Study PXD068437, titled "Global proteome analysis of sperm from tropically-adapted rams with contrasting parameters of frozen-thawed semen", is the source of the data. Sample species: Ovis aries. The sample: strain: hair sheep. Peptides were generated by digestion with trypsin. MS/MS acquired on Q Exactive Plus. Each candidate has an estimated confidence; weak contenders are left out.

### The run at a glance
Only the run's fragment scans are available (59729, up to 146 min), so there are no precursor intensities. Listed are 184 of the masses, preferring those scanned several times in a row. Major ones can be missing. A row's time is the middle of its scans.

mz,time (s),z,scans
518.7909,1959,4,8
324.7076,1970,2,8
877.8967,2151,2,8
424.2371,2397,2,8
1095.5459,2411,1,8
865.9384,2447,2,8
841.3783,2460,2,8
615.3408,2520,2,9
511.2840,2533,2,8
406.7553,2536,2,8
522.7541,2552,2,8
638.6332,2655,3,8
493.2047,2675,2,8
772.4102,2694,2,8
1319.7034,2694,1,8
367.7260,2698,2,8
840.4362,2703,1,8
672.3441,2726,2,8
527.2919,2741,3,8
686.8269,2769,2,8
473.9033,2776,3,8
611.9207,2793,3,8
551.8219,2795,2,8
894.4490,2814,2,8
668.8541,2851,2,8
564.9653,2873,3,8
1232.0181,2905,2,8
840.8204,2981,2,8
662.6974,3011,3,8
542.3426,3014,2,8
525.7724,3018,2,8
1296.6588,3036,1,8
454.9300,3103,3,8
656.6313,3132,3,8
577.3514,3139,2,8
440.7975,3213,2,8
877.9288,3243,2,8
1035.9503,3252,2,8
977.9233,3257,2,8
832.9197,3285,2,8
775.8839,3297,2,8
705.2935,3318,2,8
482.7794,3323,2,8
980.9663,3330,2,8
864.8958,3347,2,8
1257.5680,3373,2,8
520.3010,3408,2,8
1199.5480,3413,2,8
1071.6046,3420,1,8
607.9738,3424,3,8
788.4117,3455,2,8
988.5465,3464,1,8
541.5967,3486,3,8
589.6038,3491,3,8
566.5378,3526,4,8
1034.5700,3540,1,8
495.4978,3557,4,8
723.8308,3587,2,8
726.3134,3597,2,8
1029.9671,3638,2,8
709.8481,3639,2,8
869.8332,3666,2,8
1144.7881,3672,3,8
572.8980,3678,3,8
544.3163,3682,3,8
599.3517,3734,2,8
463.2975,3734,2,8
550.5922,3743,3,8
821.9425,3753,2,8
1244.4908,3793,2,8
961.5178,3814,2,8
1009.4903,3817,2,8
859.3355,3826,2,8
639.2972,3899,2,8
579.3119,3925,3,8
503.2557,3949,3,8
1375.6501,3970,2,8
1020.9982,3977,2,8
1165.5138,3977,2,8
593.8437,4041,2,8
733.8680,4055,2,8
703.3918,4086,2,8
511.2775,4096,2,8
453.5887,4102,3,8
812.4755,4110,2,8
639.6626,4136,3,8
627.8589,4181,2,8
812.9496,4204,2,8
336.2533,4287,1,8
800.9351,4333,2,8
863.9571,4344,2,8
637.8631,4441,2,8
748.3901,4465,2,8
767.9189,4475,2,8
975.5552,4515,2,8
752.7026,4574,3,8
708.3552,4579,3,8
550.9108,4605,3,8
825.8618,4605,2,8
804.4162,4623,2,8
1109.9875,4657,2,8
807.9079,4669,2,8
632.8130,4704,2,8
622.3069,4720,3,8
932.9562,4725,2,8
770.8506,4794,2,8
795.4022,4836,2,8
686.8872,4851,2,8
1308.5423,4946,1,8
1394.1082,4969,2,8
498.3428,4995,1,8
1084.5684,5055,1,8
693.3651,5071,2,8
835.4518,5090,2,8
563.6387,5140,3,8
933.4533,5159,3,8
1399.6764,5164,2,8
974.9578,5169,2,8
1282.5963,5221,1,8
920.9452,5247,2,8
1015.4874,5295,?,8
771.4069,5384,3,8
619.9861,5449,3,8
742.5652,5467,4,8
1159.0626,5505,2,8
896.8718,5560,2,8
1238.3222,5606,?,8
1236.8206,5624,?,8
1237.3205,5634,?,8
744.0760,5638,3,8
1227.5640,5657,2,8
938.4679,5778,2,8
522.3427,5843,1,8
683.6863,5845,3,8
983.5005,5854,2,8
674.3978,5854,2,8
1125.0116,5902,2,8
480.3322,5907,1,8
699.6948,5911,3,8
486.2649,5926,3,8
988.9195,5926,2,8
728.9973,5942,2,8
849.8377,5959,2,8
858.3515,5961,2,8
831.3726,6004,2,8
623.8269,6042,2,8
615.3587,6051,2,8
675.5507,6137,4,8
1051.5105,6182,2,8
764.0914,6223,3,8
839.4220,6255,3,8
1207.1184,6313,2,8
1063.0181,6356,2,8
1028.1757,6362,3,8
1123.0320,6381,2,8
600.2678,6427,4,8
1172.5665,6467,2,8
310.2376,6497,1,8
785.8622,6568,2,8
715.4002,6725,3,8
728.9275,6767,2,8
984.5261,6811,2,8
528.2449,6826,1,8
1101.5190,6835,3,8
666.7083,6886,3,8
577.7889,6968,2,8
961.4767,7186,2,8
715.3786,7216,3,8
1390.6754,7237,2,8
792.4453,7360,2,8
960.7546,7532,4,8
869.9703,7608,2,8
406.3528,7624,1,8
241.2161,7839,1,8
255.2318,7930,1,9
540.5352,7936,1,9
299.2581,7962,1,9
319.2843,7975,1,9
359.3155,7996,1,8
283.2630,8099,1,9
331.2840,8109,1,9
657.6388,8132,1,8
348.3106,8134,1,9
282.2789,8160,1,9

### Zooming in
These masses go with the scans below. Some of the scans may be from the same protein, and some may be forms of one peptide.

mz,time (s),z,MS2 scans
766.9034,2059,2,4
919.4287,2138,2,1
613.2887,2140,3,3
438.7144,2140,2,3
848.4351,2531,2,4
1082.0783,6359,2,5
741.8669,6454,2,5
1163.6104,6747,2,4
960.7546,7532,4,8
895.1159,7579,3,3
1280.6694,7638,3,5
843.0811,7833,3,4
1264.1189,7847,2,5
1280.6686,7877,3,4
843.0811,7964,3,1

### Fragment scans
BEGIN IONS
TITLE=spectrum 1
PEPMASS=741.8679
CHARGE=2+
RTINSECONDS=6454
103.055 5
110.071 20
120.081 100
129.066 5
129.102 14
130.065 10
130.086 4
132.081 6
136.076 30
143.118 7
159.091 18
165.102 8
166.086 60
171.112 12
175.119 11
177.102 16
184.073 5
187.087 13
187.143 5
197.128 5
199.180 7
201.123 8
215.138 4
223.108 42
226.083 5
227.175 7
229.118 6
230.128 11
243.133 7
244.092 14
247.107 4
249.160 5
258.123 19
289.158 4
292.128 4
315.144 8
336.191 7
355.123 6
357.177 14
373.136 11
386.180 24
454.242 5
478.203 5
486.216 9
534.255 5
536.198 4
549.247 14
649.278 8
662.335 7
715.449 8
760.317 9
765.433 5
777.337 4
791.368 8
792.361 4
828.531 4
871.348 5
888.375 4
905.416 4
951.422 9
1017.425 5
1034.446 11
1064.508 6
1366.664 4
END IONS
Candidate: AWQYLENEILGF
Confidence in the match: confident, 99%
From: Acrosin-binding protein (JEQ12_015028, A0A836D5L5)
What each peak is: 166.09 y1 | 223.11 y2 | 336.19 y3 | 258.12 b2 | 386.18 b3 | 549.25 b4 | 662.34 b5 | 791.37 b6 | 905.42 b7 | 1034.45 b8 | 888.38 b7-NH3 | 1017.43 b8-NH3 | 230.13 a2 | 143.12 int LG-CO | 171.11 int LG | 199.18 int IL-CO | 215.14 int LE-CO | 226.08 int EN-H2O | 227.18 int IL | 243.13 int LE | 244.09 int EN | 292.13 int QY | 315.14 int WQ | 355.12 int ENE-H2O | 357.18 int LEN | 373.14 int ENE | 486.22 int LENE | 534.26 int QYLE | 120.08 Imm-F | 136.08 Imm-Y | 159.09 Imm-W

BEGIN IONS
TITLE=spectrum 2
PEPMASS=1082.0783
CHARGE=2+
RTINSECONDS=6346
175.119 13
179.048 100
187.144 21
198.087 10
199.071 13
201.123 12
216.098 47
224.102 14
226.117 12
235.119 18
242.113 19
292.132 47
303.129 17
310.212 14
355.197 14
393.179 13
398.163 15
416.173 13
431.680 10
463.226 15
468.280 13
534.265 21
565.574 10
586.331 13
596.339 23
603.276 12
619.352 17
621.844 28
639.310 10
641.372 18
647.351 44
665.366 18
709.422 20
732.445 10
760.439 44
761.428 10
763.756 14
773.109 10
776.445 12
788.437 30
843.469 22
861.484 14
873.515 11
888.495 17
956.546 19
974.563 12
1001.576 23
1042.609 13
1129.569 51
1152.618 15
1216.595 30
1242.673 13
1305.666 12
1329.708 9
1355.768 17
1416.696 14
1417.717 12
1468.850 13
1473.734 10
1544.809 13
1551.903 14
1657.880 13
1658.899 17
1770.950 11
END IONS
Candidate: SQSPGSLLQLPHVEALLTLC(cam)
Confidence in the match: probable, 90%
From: Acrosin-binding protein (JEQ12_015028, A0A836D5L5)
What each peak is: 179.05 y1 | 292.13 y2 | 393.18 y3 | 619.35 y5 | 1152.62 y10 | 216.10 b2 | 303.13 b3 | 1544.81 b15 | 1657.88 b16 | 1770.95 b17 | 198.09 b2-H2O | 199.07 b2-NH3 | 639.31 b7-H2O | 224.10 int SPG-H2O | 242.11 int SPG | 355.20 int PGSL | 463.23 int PHVE | 468.28 int PGSLL | 534.27 int PHVEA | 596.34 int PGSLLQ | 647.35 int PHVEAL

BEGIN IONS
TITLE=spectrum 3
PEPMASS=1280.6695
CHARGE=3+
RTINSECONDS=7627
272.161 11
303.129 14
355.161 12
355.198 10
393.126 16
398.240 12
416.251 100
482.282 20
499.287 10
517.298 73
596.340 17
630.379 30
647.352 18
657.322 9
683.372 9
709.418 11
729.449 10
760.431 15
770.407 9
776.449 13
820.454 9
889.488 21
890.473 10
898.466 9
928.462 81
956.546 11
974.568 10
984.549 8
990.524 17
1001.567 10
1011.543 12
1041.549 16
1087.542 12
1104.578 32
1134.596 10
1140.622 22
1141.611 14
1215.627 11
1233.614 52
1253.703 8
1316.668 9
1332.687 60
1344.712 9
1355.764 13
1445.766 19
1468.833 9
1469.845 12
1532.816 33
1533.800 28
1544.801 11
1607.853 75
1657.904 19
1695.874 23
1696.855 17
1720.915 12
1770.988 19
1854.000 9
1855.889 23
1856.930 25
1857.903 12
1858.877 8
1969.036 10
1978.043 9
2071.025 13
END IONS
Compared with scan 2, this peptide measures about 1676.84 Da heavier. Shared peaks include scan 2's b3, b15, b16 and b17. Moved by the same mass: scan 2's y1 to 1855.89 (y16 here).
Candidate: SQSPGSLLQLPHVEALLTLC(cam)YSIVENTC(cam)VITPTAK
Confidence in the match: confident, 99%
From: Acrosin-binding protein (JEQ12_015028, A0A836D5L5)
What each peak is: 416.25 y4 | 517.30 y5 | 630.38 y6 | 729.45 y7 | 889.49 y8 | 990.52 y9 | 1104.58 y10 | 1233.61 y11 | 1332.69 y12 | 1445.77 y13 | 1532.82 y14 | 1695.87 y15 | 1855.89 y16 | 928.46 y16 2+ | 1720.92 y31 2+ | 303.13 b3 | 657.32 b7 | 770.41 b8 | 898.47 b9 | 1011.54 b10 | 1344.71 b13 | 1544.80 b15 | 1657.90 b16 | 1770.99 b17 | 398.24 y4-H2O | 499.29 y5-H2O | 1087.54 y10-NH3 | 1215.63 y11-H2O | 820.45 b16-H2O 2+ | 1854.00 b18-H2O | 984.55 b19-NH3 2+ | 355.20 int PGSL | 596.34 int PGSLLQ | 647.35 int PHVEAL

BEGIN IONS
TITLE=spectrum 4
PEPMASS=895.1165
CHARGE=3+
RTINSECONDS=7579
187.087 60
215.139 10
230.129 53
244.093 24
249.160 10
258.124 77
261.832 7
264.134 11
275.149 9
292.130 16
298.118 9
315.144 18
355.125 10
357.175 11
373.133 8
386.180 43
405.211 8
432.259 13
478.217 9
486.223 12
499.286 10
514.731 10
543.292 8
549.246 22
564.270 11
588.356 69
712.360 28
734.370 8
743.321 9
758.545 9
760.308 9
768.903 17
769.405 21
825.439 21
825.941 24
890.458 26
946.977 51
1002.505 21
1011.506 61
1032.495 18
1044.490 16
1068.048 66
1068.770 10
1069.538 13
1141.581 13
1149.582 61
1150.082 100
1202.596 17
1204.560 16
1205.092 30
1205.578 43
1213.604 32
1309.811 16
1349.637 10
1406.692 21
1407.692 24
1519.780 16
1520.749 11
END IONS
Compared with scan 1, the neutral mass is about 1200.61 Da heavier. The peaks in common include scan 1's b2, b3 and b4.
Candidate: AWQYLENEILGFGISVC(cam)DSLGRR
Confidence in the match: probable, 90%
From: Acrosin-binding protein (JEQ12_015028, A0A836D5L5)
What each peak is: 588.36 y5 | 712.36 y13 2+ | 768.90 y14 2+ | 825.44 y15 2+ | 946.98 y17 2+ | 1011.51 y18 2+ | 1068.05 y19 2+ | 1149.58 y20 2+ | 1213.60 y21 2+ | 258.12 b2 | 386.18 b3 | 549.25 b4 | 1032.50 y9-NH3 | 1202.60 y11-NH3 | 1406.69 y13-NH3 | 1519.78 y14-NH3 | 1002.51 y18-H2O 2+ | 1205.09 y21-NH3 2+ | 230.13 a2 | 244.09 int EN | 264.13 int QY-CO | 292.13 int QY | 315.14 int WQ | 355.13 int ENE-H2O | 357.18 int LEN | 373.13 int ENE | 405.21 int QYL | 769.41 y14 2+ M+1 | 825.94 y15 2+ M+1 | 1150.08 y20 2+ M+1 | 1407.69 y13-NH3 M+1

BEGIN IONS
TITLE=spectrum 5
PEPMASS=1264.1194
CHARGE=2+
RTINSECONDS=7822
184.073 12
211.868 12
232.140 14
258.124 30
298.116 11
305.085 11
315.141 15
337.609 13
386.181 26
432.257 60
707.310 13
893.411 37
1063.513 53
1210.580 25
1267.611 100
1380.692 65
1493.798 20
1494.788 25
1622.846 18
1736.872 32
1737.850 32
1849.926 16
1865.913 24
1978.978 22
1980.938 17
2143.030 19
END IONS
Compared with scan 4, this peptide measures about 156.10 Da lighter. The peaks in common include that scan's b2 and b3. Moved by the same mass: that scan's y5 to 432.26 (y4 here).
Candidate: AWQYLENEILGFGISVC(cam)DSLGR
Confidence in the match: confident, 99%
From: Acrosin-binding protein (JEQ12_015028, A0A836D5L5)
What each peak is: 232.14 y2 | 432.26 y4 | 707.31 y6 | 893.41 y8 | 1063.51 y10 | 1210.58 y11 | 1267.61 y12 | 1380.69 y13 | 1493.80 y14 | 1622.85 y15 | 1736.87 y16 | 1865.91 y17 | 1978.98 y18 | 258.12 b2 | 386.18 b3 | 1980.94 b17 | 1494.79 y14 M+1

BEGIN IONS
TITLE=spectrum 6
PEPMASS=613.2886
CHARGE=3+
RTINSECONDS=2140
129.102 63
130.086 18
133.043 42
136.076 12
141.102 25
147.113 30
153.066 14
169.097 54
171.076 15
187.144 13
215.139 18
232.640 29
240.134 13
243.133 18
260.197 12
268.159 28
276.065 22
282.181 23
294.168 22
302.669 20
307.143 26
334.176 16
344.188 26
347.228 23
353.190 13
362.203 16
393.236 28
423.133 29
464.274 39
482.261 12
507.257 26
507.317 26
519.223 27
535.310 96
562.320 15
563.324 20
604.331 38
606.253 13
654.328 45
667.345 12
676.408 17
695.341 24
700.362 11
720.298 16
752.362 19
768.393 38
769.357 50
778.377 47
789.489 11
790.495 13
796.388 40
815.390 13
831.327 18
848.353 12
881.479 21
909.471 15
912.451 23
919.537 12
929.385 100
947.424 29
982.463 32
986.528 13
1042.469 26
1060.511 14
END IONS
Candidate: RHVAAC(cam)TLC(cam)DFC(cam)SLK
Confidence in the match: confident, 99%
From: Acrosin-binding protein (JEQ12_015028, A0A836D5L5)
What each peak is: 147.11 y1 | 260.20 y2 | 347.23 y3 | 507.26 y4 | 654.33 y5 | 769.36 y6 | 929.39 y7 | 1042.47 y8 | 294.17 b2 | 393.24 b3 | 464.27 b4 | 232.64 b4 2+ | 535.31 b5 | 268.16 b5 2+ | 695.34 b6 | 796.39 b7 | 909.47 b8 | 129.10 y1-H2O | 130.09 y1-NH3 | 778.38 b7-H2O | 507.32 a5 | 667.35 a6 | 768.39 a7 | 881.48 a8 | 187.14 int TL-CO | 215.14 int TL | 276.07 int C(cam)D | 423.13 int C(cam)DF | 133.04 Imm-C(cam)

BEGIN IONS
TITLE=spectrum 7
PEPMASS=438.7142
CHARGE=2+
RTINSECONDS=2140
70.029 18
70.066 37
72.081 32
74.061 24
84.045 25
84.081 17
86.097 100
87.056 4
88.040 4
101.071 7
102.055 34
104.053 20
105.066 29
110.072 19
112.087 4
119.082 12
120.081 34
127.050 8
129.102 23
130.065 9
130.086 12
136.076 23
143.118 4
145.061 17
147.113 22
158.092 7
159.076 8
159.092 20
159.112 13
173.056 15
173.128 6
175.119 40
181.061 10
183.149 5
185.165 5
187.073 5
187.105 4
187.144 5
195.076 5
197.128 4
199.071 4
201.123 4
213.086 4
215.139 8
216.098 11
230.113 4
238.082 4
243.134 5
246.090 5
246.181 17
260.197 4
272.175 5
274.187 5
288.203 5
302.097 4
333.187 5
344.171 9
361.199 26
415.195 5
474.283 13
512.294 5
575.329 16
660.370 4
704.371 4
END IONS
Candidate: DGETIWR
Confidence in the match: confident, 98%
From: Acrosin-binding protein (JEQ12_015028, A0A836D5L5)
What each peak is: 175.12 y1 | 361.20 y2 | 474.28 y3 | 575.33 y4 | 704.37 y5 | 173.06 b2 | 302.10 b3 | 158.09 y1-NH3 | 344.17 y2-NH3 | 88.04 a1 | 145.06 a2 | 74.06 Imm-T | 84.05 Imm-E-H2O | 86.10 Imm-L/I | 102.06 Imm-E | 112.09 Imm-R-NH3 | 159.09 Imm-W

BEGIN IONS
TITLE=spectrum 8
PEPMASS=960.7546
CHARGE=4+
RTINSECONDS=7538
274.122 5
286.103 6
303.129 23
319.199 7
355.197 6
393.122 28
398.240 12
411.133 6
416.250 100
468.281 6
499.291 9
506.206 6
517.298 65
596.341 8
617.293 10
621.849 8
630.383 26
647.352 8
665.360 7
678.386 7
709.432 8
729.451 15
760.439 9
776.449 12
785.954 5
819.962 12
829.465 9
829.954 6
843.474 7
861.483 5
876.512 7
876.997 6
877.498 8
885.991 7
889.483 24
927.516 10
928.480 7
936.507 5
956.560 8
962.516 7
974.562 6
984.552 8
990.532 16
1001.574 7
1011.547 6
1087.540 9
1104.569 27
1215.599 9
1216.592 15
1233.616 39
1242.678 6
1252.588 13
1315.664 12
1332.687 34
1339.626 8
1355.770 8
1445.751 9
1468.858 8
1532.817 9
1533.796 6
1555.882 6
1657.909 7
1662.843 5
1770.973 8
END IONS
Same neutral mass as scan 3, in a different charge state. The peaks in common include scan 3's y7, y8, y9, y10, y11, y12, y13 and y14.
Candidate: SQSPGSLLQLPHVEALLTLC(cam)YSIVENTC(cam)VITPTAK
Confidence in the match: confident, 99%
From: Acrosin-binding protein (JEQ12_015028, A0A836D5L5)
What each peak is: 319.20 y3 | 416.25 y4 | 517.30 y5 | 630.38 y6 | 729.45 y7 | 889.48 y8 | 990.53 y9 | 1104.57 y10 | 1233.62 y11 | 1332.69 y12 | 1445.75 y13 | 1532.82 y14 | 303.13 b3 | 1011.55 b10 | 1657.91 b16 | 1770.97 b17 | 885.99 b17 2+ | 936.51 b18 2+ | 398.24 y4-H2O | 499.29 y5-H2O | 1087.54 y10-NH3 | 1215.60 y11-H2O | 1216.59 y11-NH3 | 1315.66 y12-NH3 | 286.10 b3-NH3 | 877.00 b17-H2O 2+ | 927.52 b18-H2O 2+ | 984.55 b19-NH3 2+ | 274.12 int LC(cam) | 355.20 int PGSL | 393.12 int C(cam)YS-H2O | 411.13 int C(cam)YS | 468.28 int PGSLL | 596.34 int PGSLLQ | 647.35 int PHVEAL | 877.50 b17-H2O 2+ M+1

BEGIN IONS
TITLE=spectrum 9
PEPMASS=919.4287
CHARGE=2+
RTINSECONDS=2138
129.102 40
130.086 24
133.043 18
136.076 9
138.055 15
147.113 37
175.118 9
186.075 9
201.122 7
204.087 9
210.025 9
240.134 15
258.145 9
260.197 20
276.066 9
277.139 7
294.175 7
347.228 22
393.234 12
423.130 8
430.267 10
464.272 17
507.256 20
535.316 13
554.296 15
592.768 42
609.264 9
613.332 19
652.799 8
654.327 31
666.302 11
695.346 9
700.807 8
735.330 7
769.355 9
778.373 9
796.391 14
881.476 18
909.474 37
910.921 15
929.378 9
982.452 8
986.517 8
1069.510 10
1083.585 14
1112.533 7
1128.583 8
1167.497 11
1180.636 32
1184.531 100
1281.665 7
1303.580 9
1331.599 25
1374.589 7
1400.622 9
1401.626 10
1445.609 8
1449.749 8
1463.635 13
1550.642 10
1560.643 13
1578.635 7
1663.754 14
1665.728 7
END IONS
The same neutral mass as scan 6, at another charge and at about the same time. Recurring here: that scan's b8, y1, y2, y3, y4, y5, y6 and y7.
Candidate: RHVAAC(cam)TLC(cam)DFC(cam)SLK
Confidence in the match: confident, 99%
From: Acrosin-binding protein (JEQ12_015028, A0A836D5L5)
What each peak is: 147.11 y1 | 260.20 y2 | 347.23 y3 | 507.26 y4 | 654.33 y5 | 769.36 y6 | 929.38 y7 | 1374.59 y11 | 1445.61 y12 | 393.23 b3 | 464.27 b4 | 535.32 b5 | 695.35 b6 | 796.39 b7 | 909.47 b8 | 1069.51 b9 | 1184.53 b10 | 592.77 b10 2+ | 1331.60 b11 | 666.30 b11 2+ | 1578.64 b13 | 129.10 y1-H2O | 130.09 y1-NH3 | 1663.75 y14-H2O | 277.14 b2-NH3 | 778.37 b7-H2O | 1167.50 b10-NH3 | 1560.64 b13-H2O | 881.48 a8 | 910.92 precursor-NH3 2+ | 201.12 int SL | 276.07 int C(cam)D | 423.13 int C(cam)DF | 133.04 Imm-C(cam)

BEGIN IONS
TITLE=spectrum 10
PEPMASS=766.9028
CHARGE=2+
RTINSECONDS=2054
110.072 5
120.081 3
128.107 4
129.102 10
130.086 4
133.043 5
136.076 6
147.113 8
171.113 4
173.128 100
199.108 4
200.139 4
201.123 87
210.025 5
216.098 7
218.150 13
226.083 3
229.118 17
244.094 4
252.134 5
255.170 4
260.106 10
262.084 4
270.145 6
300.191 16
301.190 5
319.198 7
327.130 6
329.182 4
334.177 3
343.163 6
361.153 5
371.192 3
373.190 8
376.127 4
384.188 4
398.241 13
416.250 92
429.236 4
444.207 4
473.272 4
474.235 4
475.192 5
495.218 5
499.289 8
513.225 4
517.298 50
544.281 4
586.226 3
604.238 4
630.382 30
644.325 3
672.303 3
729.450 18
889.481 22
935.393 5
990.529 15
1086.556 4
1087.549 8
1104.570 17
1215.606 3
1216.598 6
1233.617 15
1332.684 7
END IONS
Compared with scan 3, the neutral mass is about 2307.20 Da lighter. Recurring here: scan 3's y5, y6, y7, y8, y9, y10, y11 and y12.
Candidate: SIVENTC(cam)VITPTAK
Confidence in the match: confident, 99%
From: Acrosin-binding protein (JEQ12_015028, A0A836D5L5)
What each peak is: 147.11 y1 | 218.15 y2 | 319.20 y3 | 416.25 y4 | 517.30 y5 | 630.38 y6 | 729.45 y7 | 889.48 y8 | 990.53 y9 | 1104.57 y10 | 1233.62 y11 | 1332.68 y12 | 201.12 b2 | 300.19 b3 | 429.24 b4 | 644.33 b6 | 129.10 y1-H2O | 130.09 y1-NH3 | 200.14 y2-H2O | 301.19 y3-H2O | 398.24 y4-H2O | 499.29 y5-H2O | 1086.56 y10-H2O | 1087.55 y10-NH3 | 544.28 y10-NH3 2+ | 1215.61 y11-H2O | 1216.60 y11-NH3 | 173.13 a2 | 171.11 int TP-CO | 199.11 int TP | 216.10 int NT | 226.08 int EN-H2O | 229.12 int VE | 244.09 int EN | 252.13 int PTA-H2O | 260.11 int C(cam)V | 262.08 int TC(cam) | 270.15 int PTA | 343.16 int VEN | 361.15 int TC(cam)V | 371.19 int TPTA | 373.19 int C(cam)VI | 376.13 int NTC(cam) | 444.21 int VENT | 474.24 int TC(cam)VI | 133.04 Imm-C(cam)

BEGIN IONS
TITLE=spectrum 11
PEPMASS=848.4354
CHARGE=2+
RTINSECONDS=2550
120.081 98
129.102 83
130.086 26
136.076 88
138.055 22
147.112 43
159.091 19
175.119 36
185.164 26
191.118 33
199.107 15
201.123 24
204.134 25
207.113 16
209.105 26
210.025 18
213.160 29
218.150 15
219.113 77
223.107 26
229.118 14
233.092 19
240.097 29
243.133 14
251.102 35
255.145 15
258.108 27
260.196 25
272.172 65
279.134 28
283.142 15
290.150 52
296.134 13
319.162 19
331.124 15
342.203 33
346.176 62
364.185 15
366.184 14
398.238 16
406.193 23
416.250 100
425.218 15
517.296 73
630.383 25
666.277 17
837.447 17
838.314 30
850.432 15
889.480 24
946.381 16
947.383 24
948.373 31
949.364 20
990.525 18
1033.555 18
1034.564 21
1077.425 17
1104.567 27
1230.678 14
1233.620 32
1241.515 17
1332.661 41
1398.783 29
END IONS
Against scan 10, this peptide measures about 163.07 Da heavier. The peaks in common include that scan's y2, y4, y5, y6, y8, y9, y10 and y11. Shifted by that mass: that scan's b2 to 364.19 (b3 here).
Candidate: YSIVENTC(cam)VITPTAK
Confidence in the match: confident, 99%
From: Acrosin-binding protein (JEQ12_015028, A0A836D5L5)
What each peak is: 147.11 y1 | 218.15 y2 | 416.25 y4 | 517.30 y5 | 630.38 y6 | 889.48 y8 | 990.53 y9 | 1104.57 y10 | 1233.62 y11 | 251.10 b2 | 364.19 b3 | 129.10 y1-H2O | 130.09 y1-NH3 | 201.12 y2-NH3 | 398.24 y4-H2O | 233.09 b2-H2O | 346.18 b3-H2O | 223.11 a2 | 342.20 int IVE | 136.08 Imm-Y

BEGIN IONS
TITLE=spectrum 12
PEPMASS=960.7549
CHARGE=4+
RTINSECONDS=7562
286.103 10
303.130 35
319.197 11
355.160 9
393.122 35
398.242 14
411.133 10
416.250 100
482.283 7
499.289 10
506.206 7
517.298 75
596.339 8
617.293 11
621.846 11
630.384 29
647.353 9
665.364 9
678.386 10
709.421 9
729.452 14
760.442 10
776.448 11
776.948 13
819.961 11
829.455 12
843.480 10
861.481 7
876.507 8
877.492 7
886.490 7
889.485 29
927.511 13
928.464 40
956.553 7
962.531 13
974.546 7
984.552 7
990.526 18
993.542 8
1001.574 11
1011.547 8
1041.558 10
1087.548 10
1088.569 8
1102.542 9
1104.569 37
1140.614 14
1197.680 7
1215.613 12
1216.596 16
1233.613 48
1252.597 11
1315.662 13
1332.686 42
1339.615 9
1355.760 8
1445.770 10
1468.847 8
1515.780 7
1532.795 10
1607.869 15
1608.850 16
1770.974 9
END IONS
The same precursor as scan 8 and at about the same time. Recurring here: scan 8's y7, y8, y9, y10, y11, y12, y13 and y14.
Candidate: SQSPGSLLQLPHVEALLTLC(cam)YSIVENTC(cam)VITPTAK
Confidence in the match: confident, 99%
From: Acrosin-binding protein (JEQ12_015028, A0A836D5L5)
What each peak is: 319.20 y3 | 416.25 y4 | 517.30 y5 | 630.38 y6 | 729.45 y7 | 889.49 y8 | 990.53 y9 | 1104.57 y10 | 1233.61 y11 | 1332.69 y12 | 1445.77 y13 | 1532.80 y14 | 303.13 b3 | 1011.55 b10 | 829.46 b16 2+ | 1770.97 b17 | 398.24 y4-H2O | 499.29 y5-H2O | 1087.55 y10-NH3 | 1215.61 y11-H2O | 1216.60 y11-NH3 | 1315.66 y12-NH3 | 1515.78 y14-NH3 | 286.10 b3-NH3 | 993.54 b10-H2O | 927.51 b18-H2O 2+ | 984.55 b19-NH3 2+ | 393.12 int C(cam)YS-H2O | 411.13 int C(cam)YS | 596.34 int PGSLLQ | 647.35 int PHVEAL

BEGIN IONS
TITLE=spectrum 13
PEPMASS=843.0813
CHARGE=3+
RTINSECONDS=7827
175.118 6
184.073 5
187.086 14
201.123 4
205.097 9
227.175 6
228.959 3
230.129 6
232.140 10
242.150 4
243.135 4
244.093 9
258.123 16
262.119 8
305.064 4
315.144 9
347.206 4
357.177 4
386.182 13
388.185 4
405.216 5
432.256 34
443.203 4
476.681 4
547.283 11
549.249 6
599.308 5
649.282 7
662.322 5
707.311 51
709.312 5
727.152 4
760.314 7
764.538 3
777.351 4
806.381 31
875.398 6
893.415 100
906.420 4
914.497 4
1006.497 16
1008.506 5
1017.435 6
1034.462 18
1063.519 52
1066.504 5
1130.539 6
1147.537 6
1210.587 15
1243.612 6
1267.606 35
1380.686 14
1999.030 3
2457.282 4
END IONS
The same neutral mass as scan 5, at another charge and at about the same time. Shared peaks include that scan's y2, y4, y6, y8, y10, y11, y12 and y13.
Candidate: AWQYLENEILGFGISVC(cam)DSLGR
Confidence in the match: confident, 99%
From: Acrosin-binding protein (JEQ12_015028, A0A836D5L5)
What each peak is: 175.12 y1 | 232.14 y2 | 432.26 y4 | 547.28 y5 | 707.31 y6 | 806.38 y7 | 893.42 y8 | 1006.50 y9 | 1063.52 y10 | 1210.59 y11 | 1267.61 y12 | 1380.69 y13 | 258.12 b2 | 386.18 b3 | 549.25 b4 | 662.32 b5 | 1034.46 b8 | 1147.54 b9 | 875.40 y8-H2O | 1017.44 b8-NH3 | 230.13 a2 | 201.12 int IS | 205.10 int GF | 227.18 int IL | 243.14 int LE | 244.09 int EN | 262.12 int GFG | 315.14 int WQ | 357.18 int LEN | 405.22 int QYL

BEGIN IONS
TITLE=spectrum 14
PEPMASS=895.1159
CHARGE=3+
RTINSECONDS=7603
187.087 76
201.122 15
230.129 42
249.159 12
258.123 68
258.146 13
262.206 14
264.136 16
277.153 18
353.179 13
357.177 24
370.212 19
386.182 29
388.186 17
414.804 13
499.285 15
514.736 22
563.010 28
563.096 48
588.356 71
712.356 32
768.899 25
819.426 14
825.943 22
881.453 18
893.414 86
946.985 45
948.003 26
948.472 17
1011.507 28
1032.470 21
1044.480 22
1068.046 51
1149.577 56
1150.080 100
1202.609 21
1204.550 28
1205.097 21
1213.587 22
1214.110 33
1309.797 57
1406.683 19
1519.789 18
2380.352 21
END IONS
The same precursor as scan 4 and at about the same time. The peaks in common include scan 4's b3, y5, y13 2+, y14 2+, y17 2+, y18 2+, y19 2+ and y20 2+.
Candidate: AWQYLENEILGFGISVC(cam)DSLGRR
Confidence in the match: probable, 90%
From: Acrosin-binding protein (JEQ12_015028, A0A836D5L5)
What each peak is: 588.36 y5 | 712.36 y13 2+ | 768.90 y14 2+ | 946.99 y17 2+ | 1011.51 y18 2+ | 1068.05 y19 2+ | 1149.58 y20 2+ | 258.12 b2 | 386.18 b3 | 1406.68 y13-NH3 | 881.45 y16-NH3 2+ | 1205.10 y21-NH3 2+ | 230.13 a2 | 201.12 int IS | 249.16 int YL-CO | 258.15 int GIS | 277.15 int YL | 357.18 int LEN | 1150.08 y20 2+ M+1

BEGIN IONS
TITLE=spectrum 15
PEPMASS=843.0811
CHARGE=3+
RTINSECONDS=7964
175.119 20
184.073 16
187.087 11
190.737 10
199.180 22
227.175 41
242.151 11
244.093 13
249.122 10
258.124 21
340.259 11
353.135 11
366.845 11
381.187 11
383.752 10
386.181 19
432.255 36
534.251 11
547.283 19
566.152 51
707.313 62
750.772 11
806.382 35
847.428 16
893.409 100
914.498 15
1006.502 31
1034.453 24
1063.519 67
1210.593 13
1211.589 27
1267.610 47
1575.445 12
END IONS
The same precursor as scan 13, but 2 min later. Recurring here: that scan's y5, y6, y7, y8, y9, y10, y11 and y12.
Candidate: AWQYLENEILGFGISVC(cam)DSLGR
Confidence in the match: confident, 99%
From: Acrosin-binding protein (JEQ12_015028, A0A836D5L5)
What each peak is: 175.12 y1 | 432.26 y4 | 547.28 y5 | 707.31 y6 | 806.38 y7 | 893.41 y8 | 1006.50 y9 | 1063.52 y10 | 1210.59 y11 | 1267.61 y12 | 258.12 b2 | 386.18 b3 | 1034.45 b8 | 199.18 int IL-CO | 227.18 int IL | 244.09 int EN | 534.25 int QYLE

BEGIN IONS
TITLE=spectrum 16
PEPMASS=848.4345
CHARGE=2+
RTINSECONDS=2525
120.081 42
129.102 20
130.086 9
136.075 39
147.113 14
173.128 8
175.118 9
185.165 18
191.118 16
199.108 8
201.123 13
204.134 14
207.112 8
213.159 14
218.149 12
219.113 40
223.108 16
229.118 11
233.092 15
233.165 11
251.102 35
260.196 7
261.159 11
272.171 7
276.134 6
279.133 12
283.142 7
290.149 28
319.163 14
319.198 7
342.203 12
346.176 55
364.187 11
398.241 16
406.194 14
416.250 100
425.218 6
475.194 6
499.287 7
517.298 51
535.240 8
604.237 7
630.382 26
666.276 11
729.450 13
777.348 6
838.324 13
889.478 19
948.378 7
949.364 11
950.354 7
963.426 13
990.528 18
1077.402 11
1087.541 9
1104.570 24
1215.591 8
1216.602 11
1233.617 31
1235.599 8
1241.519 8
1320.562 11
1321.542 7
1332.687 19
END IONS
The same precursor as scan 11 and at about the same time. Shared peaks include scan 11's y2, y4, y5, y6, y8, y9, y10 and y11.
Candidate: YSIVENTC(cam)VITPTAK
Confidence in the match: confident, 99%
From: Acrosin-binding protein (JEQ12_015028, A0A836D5L5)
What each peak is: 147.11 y1 | 218.15 y2 | 319.20 y3 | 416.25 y4 | 517.30 y5 | 630.38 y6 | 729.45 y7 | 889.48 y8 | 990.53 y9 | 1104.57 y10 | 1233.62 y11 | 1332.69 y12 | 251.10 b2 | 364.19 b3 | 129.10 y1-H2O | 130.09 y1-NH3 | 201.12 y2-NH3 | 398.24 y4-H2O | 499.29 y5-H2O | 1087.54 y10-NH3 | 233.09 b2-H2O | 346.18 b3-H2O | 223.11 a2 | 185.17 int IV-CO | 199.11 int TP | 213.16 int IV | 229.12 int VE | 342.20 int IVE | 475.19 int NTC(cam)V | 136.08 Imm-Y

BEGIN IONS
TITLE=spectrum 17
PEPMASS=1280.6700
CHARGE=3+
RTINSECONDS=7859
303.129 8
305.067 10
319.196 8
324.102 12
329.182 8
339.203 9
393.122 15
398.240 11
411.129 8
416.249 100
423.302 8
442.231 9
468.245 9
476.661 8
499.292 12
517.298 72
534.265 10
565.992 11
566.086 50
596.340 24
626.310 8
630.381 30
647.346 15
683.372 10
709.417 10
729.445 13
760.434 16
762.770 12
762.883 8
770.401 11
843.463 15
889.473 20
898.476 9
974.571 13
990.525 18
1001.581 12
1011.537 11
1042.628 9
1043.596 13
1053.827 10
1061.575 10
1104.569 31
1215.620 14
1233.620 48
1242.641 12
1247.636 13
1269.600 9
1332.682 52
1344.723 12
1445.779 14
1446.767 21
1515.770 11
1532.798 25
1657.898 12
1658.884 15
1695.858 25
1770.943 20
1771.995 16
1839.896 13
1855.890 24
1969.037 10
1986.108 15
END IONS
The same neutral mass as scan 8, in a different charge state, but 5 min later. The peaks in common include scan 8's y7, y8, y9, y10, y11, y12, y13 and y14.
Candidate: SQSPGSLLQLPHVEALLTLC(cam)YSIVENTC(cam)VITPTAK
Confidence in the match: confident, 99%
From: Acrosin-binding protein (JEQ12_015028, A0A836D5L5)
What each peak is: 319.20 y3 | 416.25 y4 | 517.30 y5 | 630.38 y6 | 729.45 y7 | 889.47 y8 | 990.53 y9 | 1104.57 y10 | 1233.62 y11 | 1332.68 y12 | 1445.78 y13 | 1532.80 y14 | 1695.86 y15 | 1855.89 y16 | 303.13 b3 | 770.40 b8 | 1011.54 b10 | 1344.72 b13 | 1657.90 b16 | 398.24 y4-H2O | 499.29 y5-H2O | 1515.77 y14-NH3 | 324.10 int C(cam)Y | 339.20 int QLP | 393.12 int C(cam)YS-H2O | 411.13 int C(cam)YS | 534.27 int PHVEA | 596.34 int PGSLLQ | 647.35 int PHVEAL

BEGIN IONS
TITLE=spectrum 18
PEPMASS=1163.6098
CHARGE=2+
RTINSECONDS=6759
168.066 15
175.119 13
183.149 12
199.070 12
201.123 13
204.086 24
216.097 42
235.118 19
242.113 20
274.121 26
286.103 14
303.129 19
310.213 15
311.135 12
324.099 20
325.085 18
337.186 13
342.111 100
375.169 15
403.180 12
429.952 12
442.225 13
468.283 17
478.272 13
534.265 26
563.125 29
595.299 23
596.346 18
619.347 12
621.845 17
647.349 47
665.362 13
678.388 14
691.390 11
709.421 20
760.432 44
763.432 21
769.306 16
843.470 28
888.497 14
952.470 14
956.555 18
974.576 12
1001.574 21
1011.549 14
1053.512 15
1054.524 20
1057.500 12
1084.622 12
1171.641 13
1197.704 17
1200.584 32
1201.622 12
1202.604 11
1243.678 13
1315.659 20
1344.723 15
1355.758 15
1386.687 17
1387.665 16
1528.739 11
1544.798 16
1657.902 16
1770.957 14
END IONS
Compared with scan 2, the neutral mass is about 163.06 Da heavier. Recurring here: that scan's b2, b3, b15, b16 and b17. Shifted by that mass: that scan's y1 to 342.11 (y2 here), y10 to 1315.66 (y11 here).
Candidate: SQSPGSLLQLPHVEALLTLC(cam)Y
Confidence in the match: probable, 90%
From: Acrosin-binding protein (JEQ12_015028, A0A836D5L5)
What each peak is: 342.11 y2 | 1315.66 y11 | 216.10 b2 | 303.13 b3 | 1011.55 b10 | 1344.72 b13 | 1544.80 b15 | 1657.90 b16 | 1770.96 b17 | 324.10 y2-H2O | 1200.58 y10-H2O | 199.07 b2-NH3 | 286.10 b3-NH3 | 242.11 int SPG | 375.17 int TLC(cam) | 468.28 int PGSLL | 534.27 int PHVEA | 647.35 int PHVEAL

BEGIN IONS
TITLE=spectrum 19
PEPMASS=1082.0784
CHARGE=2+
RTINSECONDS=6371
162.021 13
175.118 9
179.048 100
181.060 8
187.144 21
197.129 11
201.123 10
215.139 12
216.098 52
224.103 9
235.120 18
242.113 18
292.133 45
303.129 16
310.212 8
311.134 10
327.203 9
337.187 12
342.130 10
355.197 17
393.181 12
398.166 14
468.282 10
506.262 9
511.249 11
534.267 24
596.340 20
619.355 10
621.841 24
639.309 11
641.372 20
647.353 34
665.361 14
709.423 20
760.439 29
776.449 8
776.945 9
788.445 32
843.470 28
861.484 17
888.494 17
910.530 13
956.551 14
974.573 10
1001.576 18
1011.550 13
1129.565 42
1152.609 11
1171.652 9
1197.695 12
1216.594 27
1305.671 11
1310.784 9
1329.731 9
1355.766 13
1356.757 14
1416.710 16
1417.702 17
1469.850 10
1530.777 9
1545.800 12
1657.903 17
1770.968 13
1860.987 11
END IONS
The same precursor as scan 2 and at about the same time. The peaks in common include scan 2's b3, b16, b17, y1, y2, y3, y5 and y10.
Candidate: SQSPGSLLQLPHVEALLTLC(cam)
Confidence in the match: probable, 90%
From: Acrosin-binding protein (JEQ12_015028, A0A836D5L5)
What each peak is: 179.05 y1 | 292.13 y2 | 393.18 y3 | 506.26 y4 | 619.36 y5 | 1152.61 y10 | 216.10 b2 | 303.13 b3 | 1011.55 b10 | 1657.90 b16 | 1770.97 b17 | 639.31 b7-H2O | 224.10 int SPG-H2O | 242.11 int SPG | 355.20 int PGSL | 468.28 int PGSLL | 534.27 int PHVEA | 596.34 int PGSLLQ | 647.35 int PHVEAL

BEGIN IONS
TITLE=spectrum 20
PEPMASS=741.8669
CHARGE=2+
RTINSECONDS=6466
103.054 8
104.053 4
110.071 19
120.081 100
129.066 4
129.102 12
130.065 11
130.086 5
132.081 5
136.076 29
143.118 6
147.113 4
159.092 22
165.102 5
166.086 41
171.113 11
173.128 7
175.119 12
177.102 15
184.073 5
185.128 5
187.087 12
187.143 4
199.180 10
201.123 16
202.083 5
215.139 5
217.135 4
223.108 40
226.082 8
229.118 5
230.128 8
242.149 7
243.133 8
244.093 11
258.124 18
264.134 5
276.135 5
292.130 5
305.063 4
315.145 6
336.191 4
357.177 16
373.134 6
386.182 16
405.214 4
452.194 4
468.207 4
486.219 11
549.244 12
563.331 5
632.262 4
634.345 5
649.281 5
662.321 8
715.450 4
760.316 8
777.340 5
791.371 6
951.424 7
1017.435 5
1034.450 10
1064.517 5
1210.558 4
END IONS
The same precursor as scan 1 and at about the same time. The peaks in common include scan 1's b2, b3, b4, b6, b8, y1, y2 and y3.
Candidate: AWQYLENEILGF
Confidence in the match: confident, 99%
From: Acrosin-binding protein (JEQ12_015028, A0A836D5L5)
What each peak is: 166.09 y1 | 223.11 y2 | 336.19 y3 | 258.12 b2 | 386.18 b3 | 549.24 b4 | 791.37 b6 | 1034.45 b8 | 1017.44 b8-NH3 | 230.13 a2 | 143.12 int LG-CO | 171.11 int LG | 215.14 int LE-CO | 226.08 int EN-H2O | 243.13 int LE | 244.09 int EN | 264.13 int QY-CO | 292.13 int QY | 315.15 int WQ | 357.18 int LEN | 373.13 int ENE | 405.21 int QYL | 486.22 int LENE | 120.08 Imm-F | 136.08 Imm-Y | 159.09 Imm-W

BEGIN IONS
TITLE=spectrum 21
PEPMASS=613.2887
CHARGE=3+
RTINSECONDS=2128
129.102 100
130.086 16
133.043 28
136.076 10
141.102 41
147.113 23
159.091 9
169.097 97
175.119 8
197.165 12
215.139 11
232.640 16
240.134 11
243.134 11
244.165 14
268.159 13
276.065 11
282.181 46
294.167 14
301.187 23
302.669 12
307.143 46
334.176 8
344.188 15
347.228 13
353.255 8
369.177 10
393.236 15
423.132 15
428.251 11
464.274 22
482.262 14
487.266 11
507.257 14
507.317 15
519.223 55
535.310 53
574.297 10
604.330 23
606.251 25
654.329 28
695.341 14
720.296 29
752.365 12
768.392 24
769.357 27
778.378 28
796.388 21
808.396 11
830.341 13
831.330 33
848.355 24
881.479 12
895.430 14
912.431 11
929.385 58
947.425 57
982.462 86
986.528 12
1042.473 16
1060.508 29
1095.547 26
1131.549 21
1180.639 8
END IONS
Same precursor as scan 6 and at about the same time. The peaks in common include scan 6's b7, y1, y3, y4, y5, y6, y7 and y8.
Candidate: RHVAAC(cam)TLC(cam)DFC(cam)SLK
Confidence in the match: confident, 99%
From: Acrosin-binding protein (JEQ12_015028, A0A836D5L5)
What each peak is: 147.11 y1 | 347.23 y3 | 507.26 y4 | 654.33 y5 | 769.36 y6 | 929.39 y7 | 1042.47 y8 | 294.17 b2 | 393.24 b3 | 464.27 b4 | 232.64 b4 2+ | 535.31 b5 | 268.16 b5 2+ | 695.34 b6 | 796.39 b7 | 129.10 y1-H2O | 130.09 y1-NH3 | 778.38 b7-H2O | 507.32 a5 | 768.39 a7 | 423.13 int C(cam)DF | 133.04 Imm-C(cam)

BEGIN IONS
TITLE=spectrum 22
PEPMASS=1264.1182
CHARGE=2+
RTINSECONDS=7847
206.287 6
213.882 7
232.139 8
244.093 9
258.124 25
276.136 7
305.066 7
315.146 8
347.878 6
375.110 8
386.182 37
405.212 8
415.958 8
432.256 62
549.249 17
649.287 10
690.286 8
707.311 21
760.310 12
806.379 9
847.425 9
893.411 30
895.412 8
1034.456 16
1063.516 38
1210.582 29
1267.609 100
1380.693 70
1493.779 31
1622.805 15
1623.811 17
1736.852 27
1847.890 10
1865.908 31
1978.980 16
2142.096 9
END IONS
Same neutral mass as scan 13, at another charge and at about the same time. Recurring here: scan 13's y4, y6, y7, y8, y10, y11, y12 and y13.
Candidate: AWQYLENEILGFGISVC(cam)DSLGR
Confidence in the match: confident, 99%
From: Acrosin-binding protein (JEQ12_015028, A0A836D5L5)
What each peak is: 232.14 y2 | 432.26 y4 | 707.31 y6 | 806.38 y7 | 893.41 y8 | 1063.52 y10 | 1210.58 y11 | 1267.61 y12 | 1380.69 y13 | 1493.78 y14 | 1622.81 y15 | 1736.85 y16 | 1865.91 y17 | 1978.98 y18 | 258.12 b2 | 386.18 b3 | 549.25 b4 | 1034.46 b8 | 690.29 y6-NH3 | 1847.89 y17-H2O | 244.09 int EN | 315.15 int WQ | 405.21 int QYL | 1623.81 y15 M+1

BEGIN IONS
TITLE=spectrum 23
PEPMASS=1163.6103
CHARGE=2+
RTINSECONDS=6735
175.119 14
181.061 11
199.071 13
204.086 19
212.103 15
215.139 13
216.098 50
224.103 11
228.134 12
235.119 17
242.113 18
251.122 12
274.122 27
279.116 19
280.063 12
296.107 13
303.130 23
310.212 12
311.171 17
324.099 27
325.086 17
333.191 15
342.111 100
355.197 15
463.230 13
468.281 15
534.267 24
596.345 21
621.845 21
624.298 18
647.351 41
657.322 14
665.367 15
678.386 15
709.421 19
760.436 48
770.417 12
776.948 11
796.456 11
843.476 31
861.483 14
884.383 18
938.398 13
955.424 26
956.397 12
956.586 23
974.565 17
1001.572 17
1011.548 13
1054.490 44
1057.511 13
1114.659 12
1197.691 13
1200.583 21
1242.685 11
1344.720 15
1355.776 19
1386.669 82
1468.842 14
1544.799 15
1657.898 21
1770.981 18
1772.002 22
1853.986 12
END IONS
Same precursor as scan 18 and at about the same time. Recurring here: scan 18's b2, b3, b10, b13, b15, b16, b17 and y2.
Candidate: SQSPGSLLQLPHVEALLTLC(cam)Y
Confidence in the match: confident, 99%
From: Acrosin-binding protein (JEQ12_015028, A0A836D5L5)
What each peak is: 342.11 y2 | 216.10 b2 | 303.13 b3 | 657.32 b7 | 770.42 b8 | 1011.55 b10 | 1344.72 b13 | 1544.80 b15 | 1657.90 b16 | 1770.98 b17 | 324.10 y2-H2O | 199.07 b2-NH3 | 1853.99 b18-H2O | 224.10 int SPG-H2O | 242.11 int SPG | 355.20 int PGSL | 463.23 int PHVE | 468.28 int PGSLL | 534.27 int PHVEA | 596.35 int PGSLLQ | 647.35 int PHVEAL

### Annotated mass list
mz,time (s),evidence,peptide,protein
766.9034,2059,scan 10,SIVENTC(cam)VITPTAK,Acrosin-binding protein (A0A836D5L5)
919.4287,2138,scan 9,RHVAAC(cam)TLC(cam)DFC(cam)SLK,Acrosin-binding protein (A0A836D5L5)
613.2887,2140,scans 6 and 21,RHVAAC(cam)TLC(cam)DFC(cam)SLK,Acrosin-binding protein (A0A836D5L5)
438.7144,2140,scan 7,DGETIWR,Acrosin-binding protein (A0A836D5L5)
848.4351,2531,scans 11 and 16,YSIVENTC(cam)VITPTAK,Acrosin-binding protein (A0A836D5L5)
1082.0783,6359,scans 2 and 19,SQSPGSLLQLPHVEALLTLC(cam),Acrosin-binding protein (A0A836D5L5)
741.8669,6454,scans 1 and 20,AWQYLENEILGF,Acrosin-binding protein (A0A836D5L5)
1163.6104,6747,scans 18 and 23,SQSPGSLLQLPHVEALLTLC(cam)Y,Acrosin-binding protein (A0A836D5L5)
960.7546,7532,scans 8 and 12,SQSPGSLLQLPHVEALLTLC(cam)YSIVENTC(cam)VITPTAK,Acrosin-binding protein (A0A836D5L5)
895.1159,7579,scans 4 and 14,AWQYLENEILGFGISVC(cam)DSLGRR,Acrosin-binding protein (A0A836D5L5)
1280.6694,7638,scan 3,SQSPGSLLQLPHVEALLTLC(cam)YSIVENTC(cam)VITPTAK,Acrosin-binding protein (A0A836D5L5)
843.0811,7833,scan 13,AWQYLENEILGFGISVC(cam)DSLGR,Acrosin-binding protein (A0A836D5L5)
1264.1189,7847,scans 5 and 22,AWQYLENEILGFGISVC(cam)DSLGR,Acrosin-binding protein (A0A836D5L5)
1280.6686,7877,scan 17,SQSPGSLLQLPHVEALLTLC(cam)YSIVENTC(cam)VITPTAK,Acrosin-binding protein (A0A836D5L5)
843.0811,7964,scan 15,AWQYLENEILGFGISVC(cam)DSLGR,Acrosin-binding protein (A0A836D5L5)

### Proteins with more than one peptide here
- Scans 1, 2, 3, 4, 5, 6, 7, 8, 9, 10, 11, 12, 13, 14, 15, 16, 17, 18, 19, 20, 21, 22 and 23: 10 peptides of Acrosin-binding protein (JEQ12_015028, A0A836D5L5). These scans cover residues 520-598 of its 760 residues.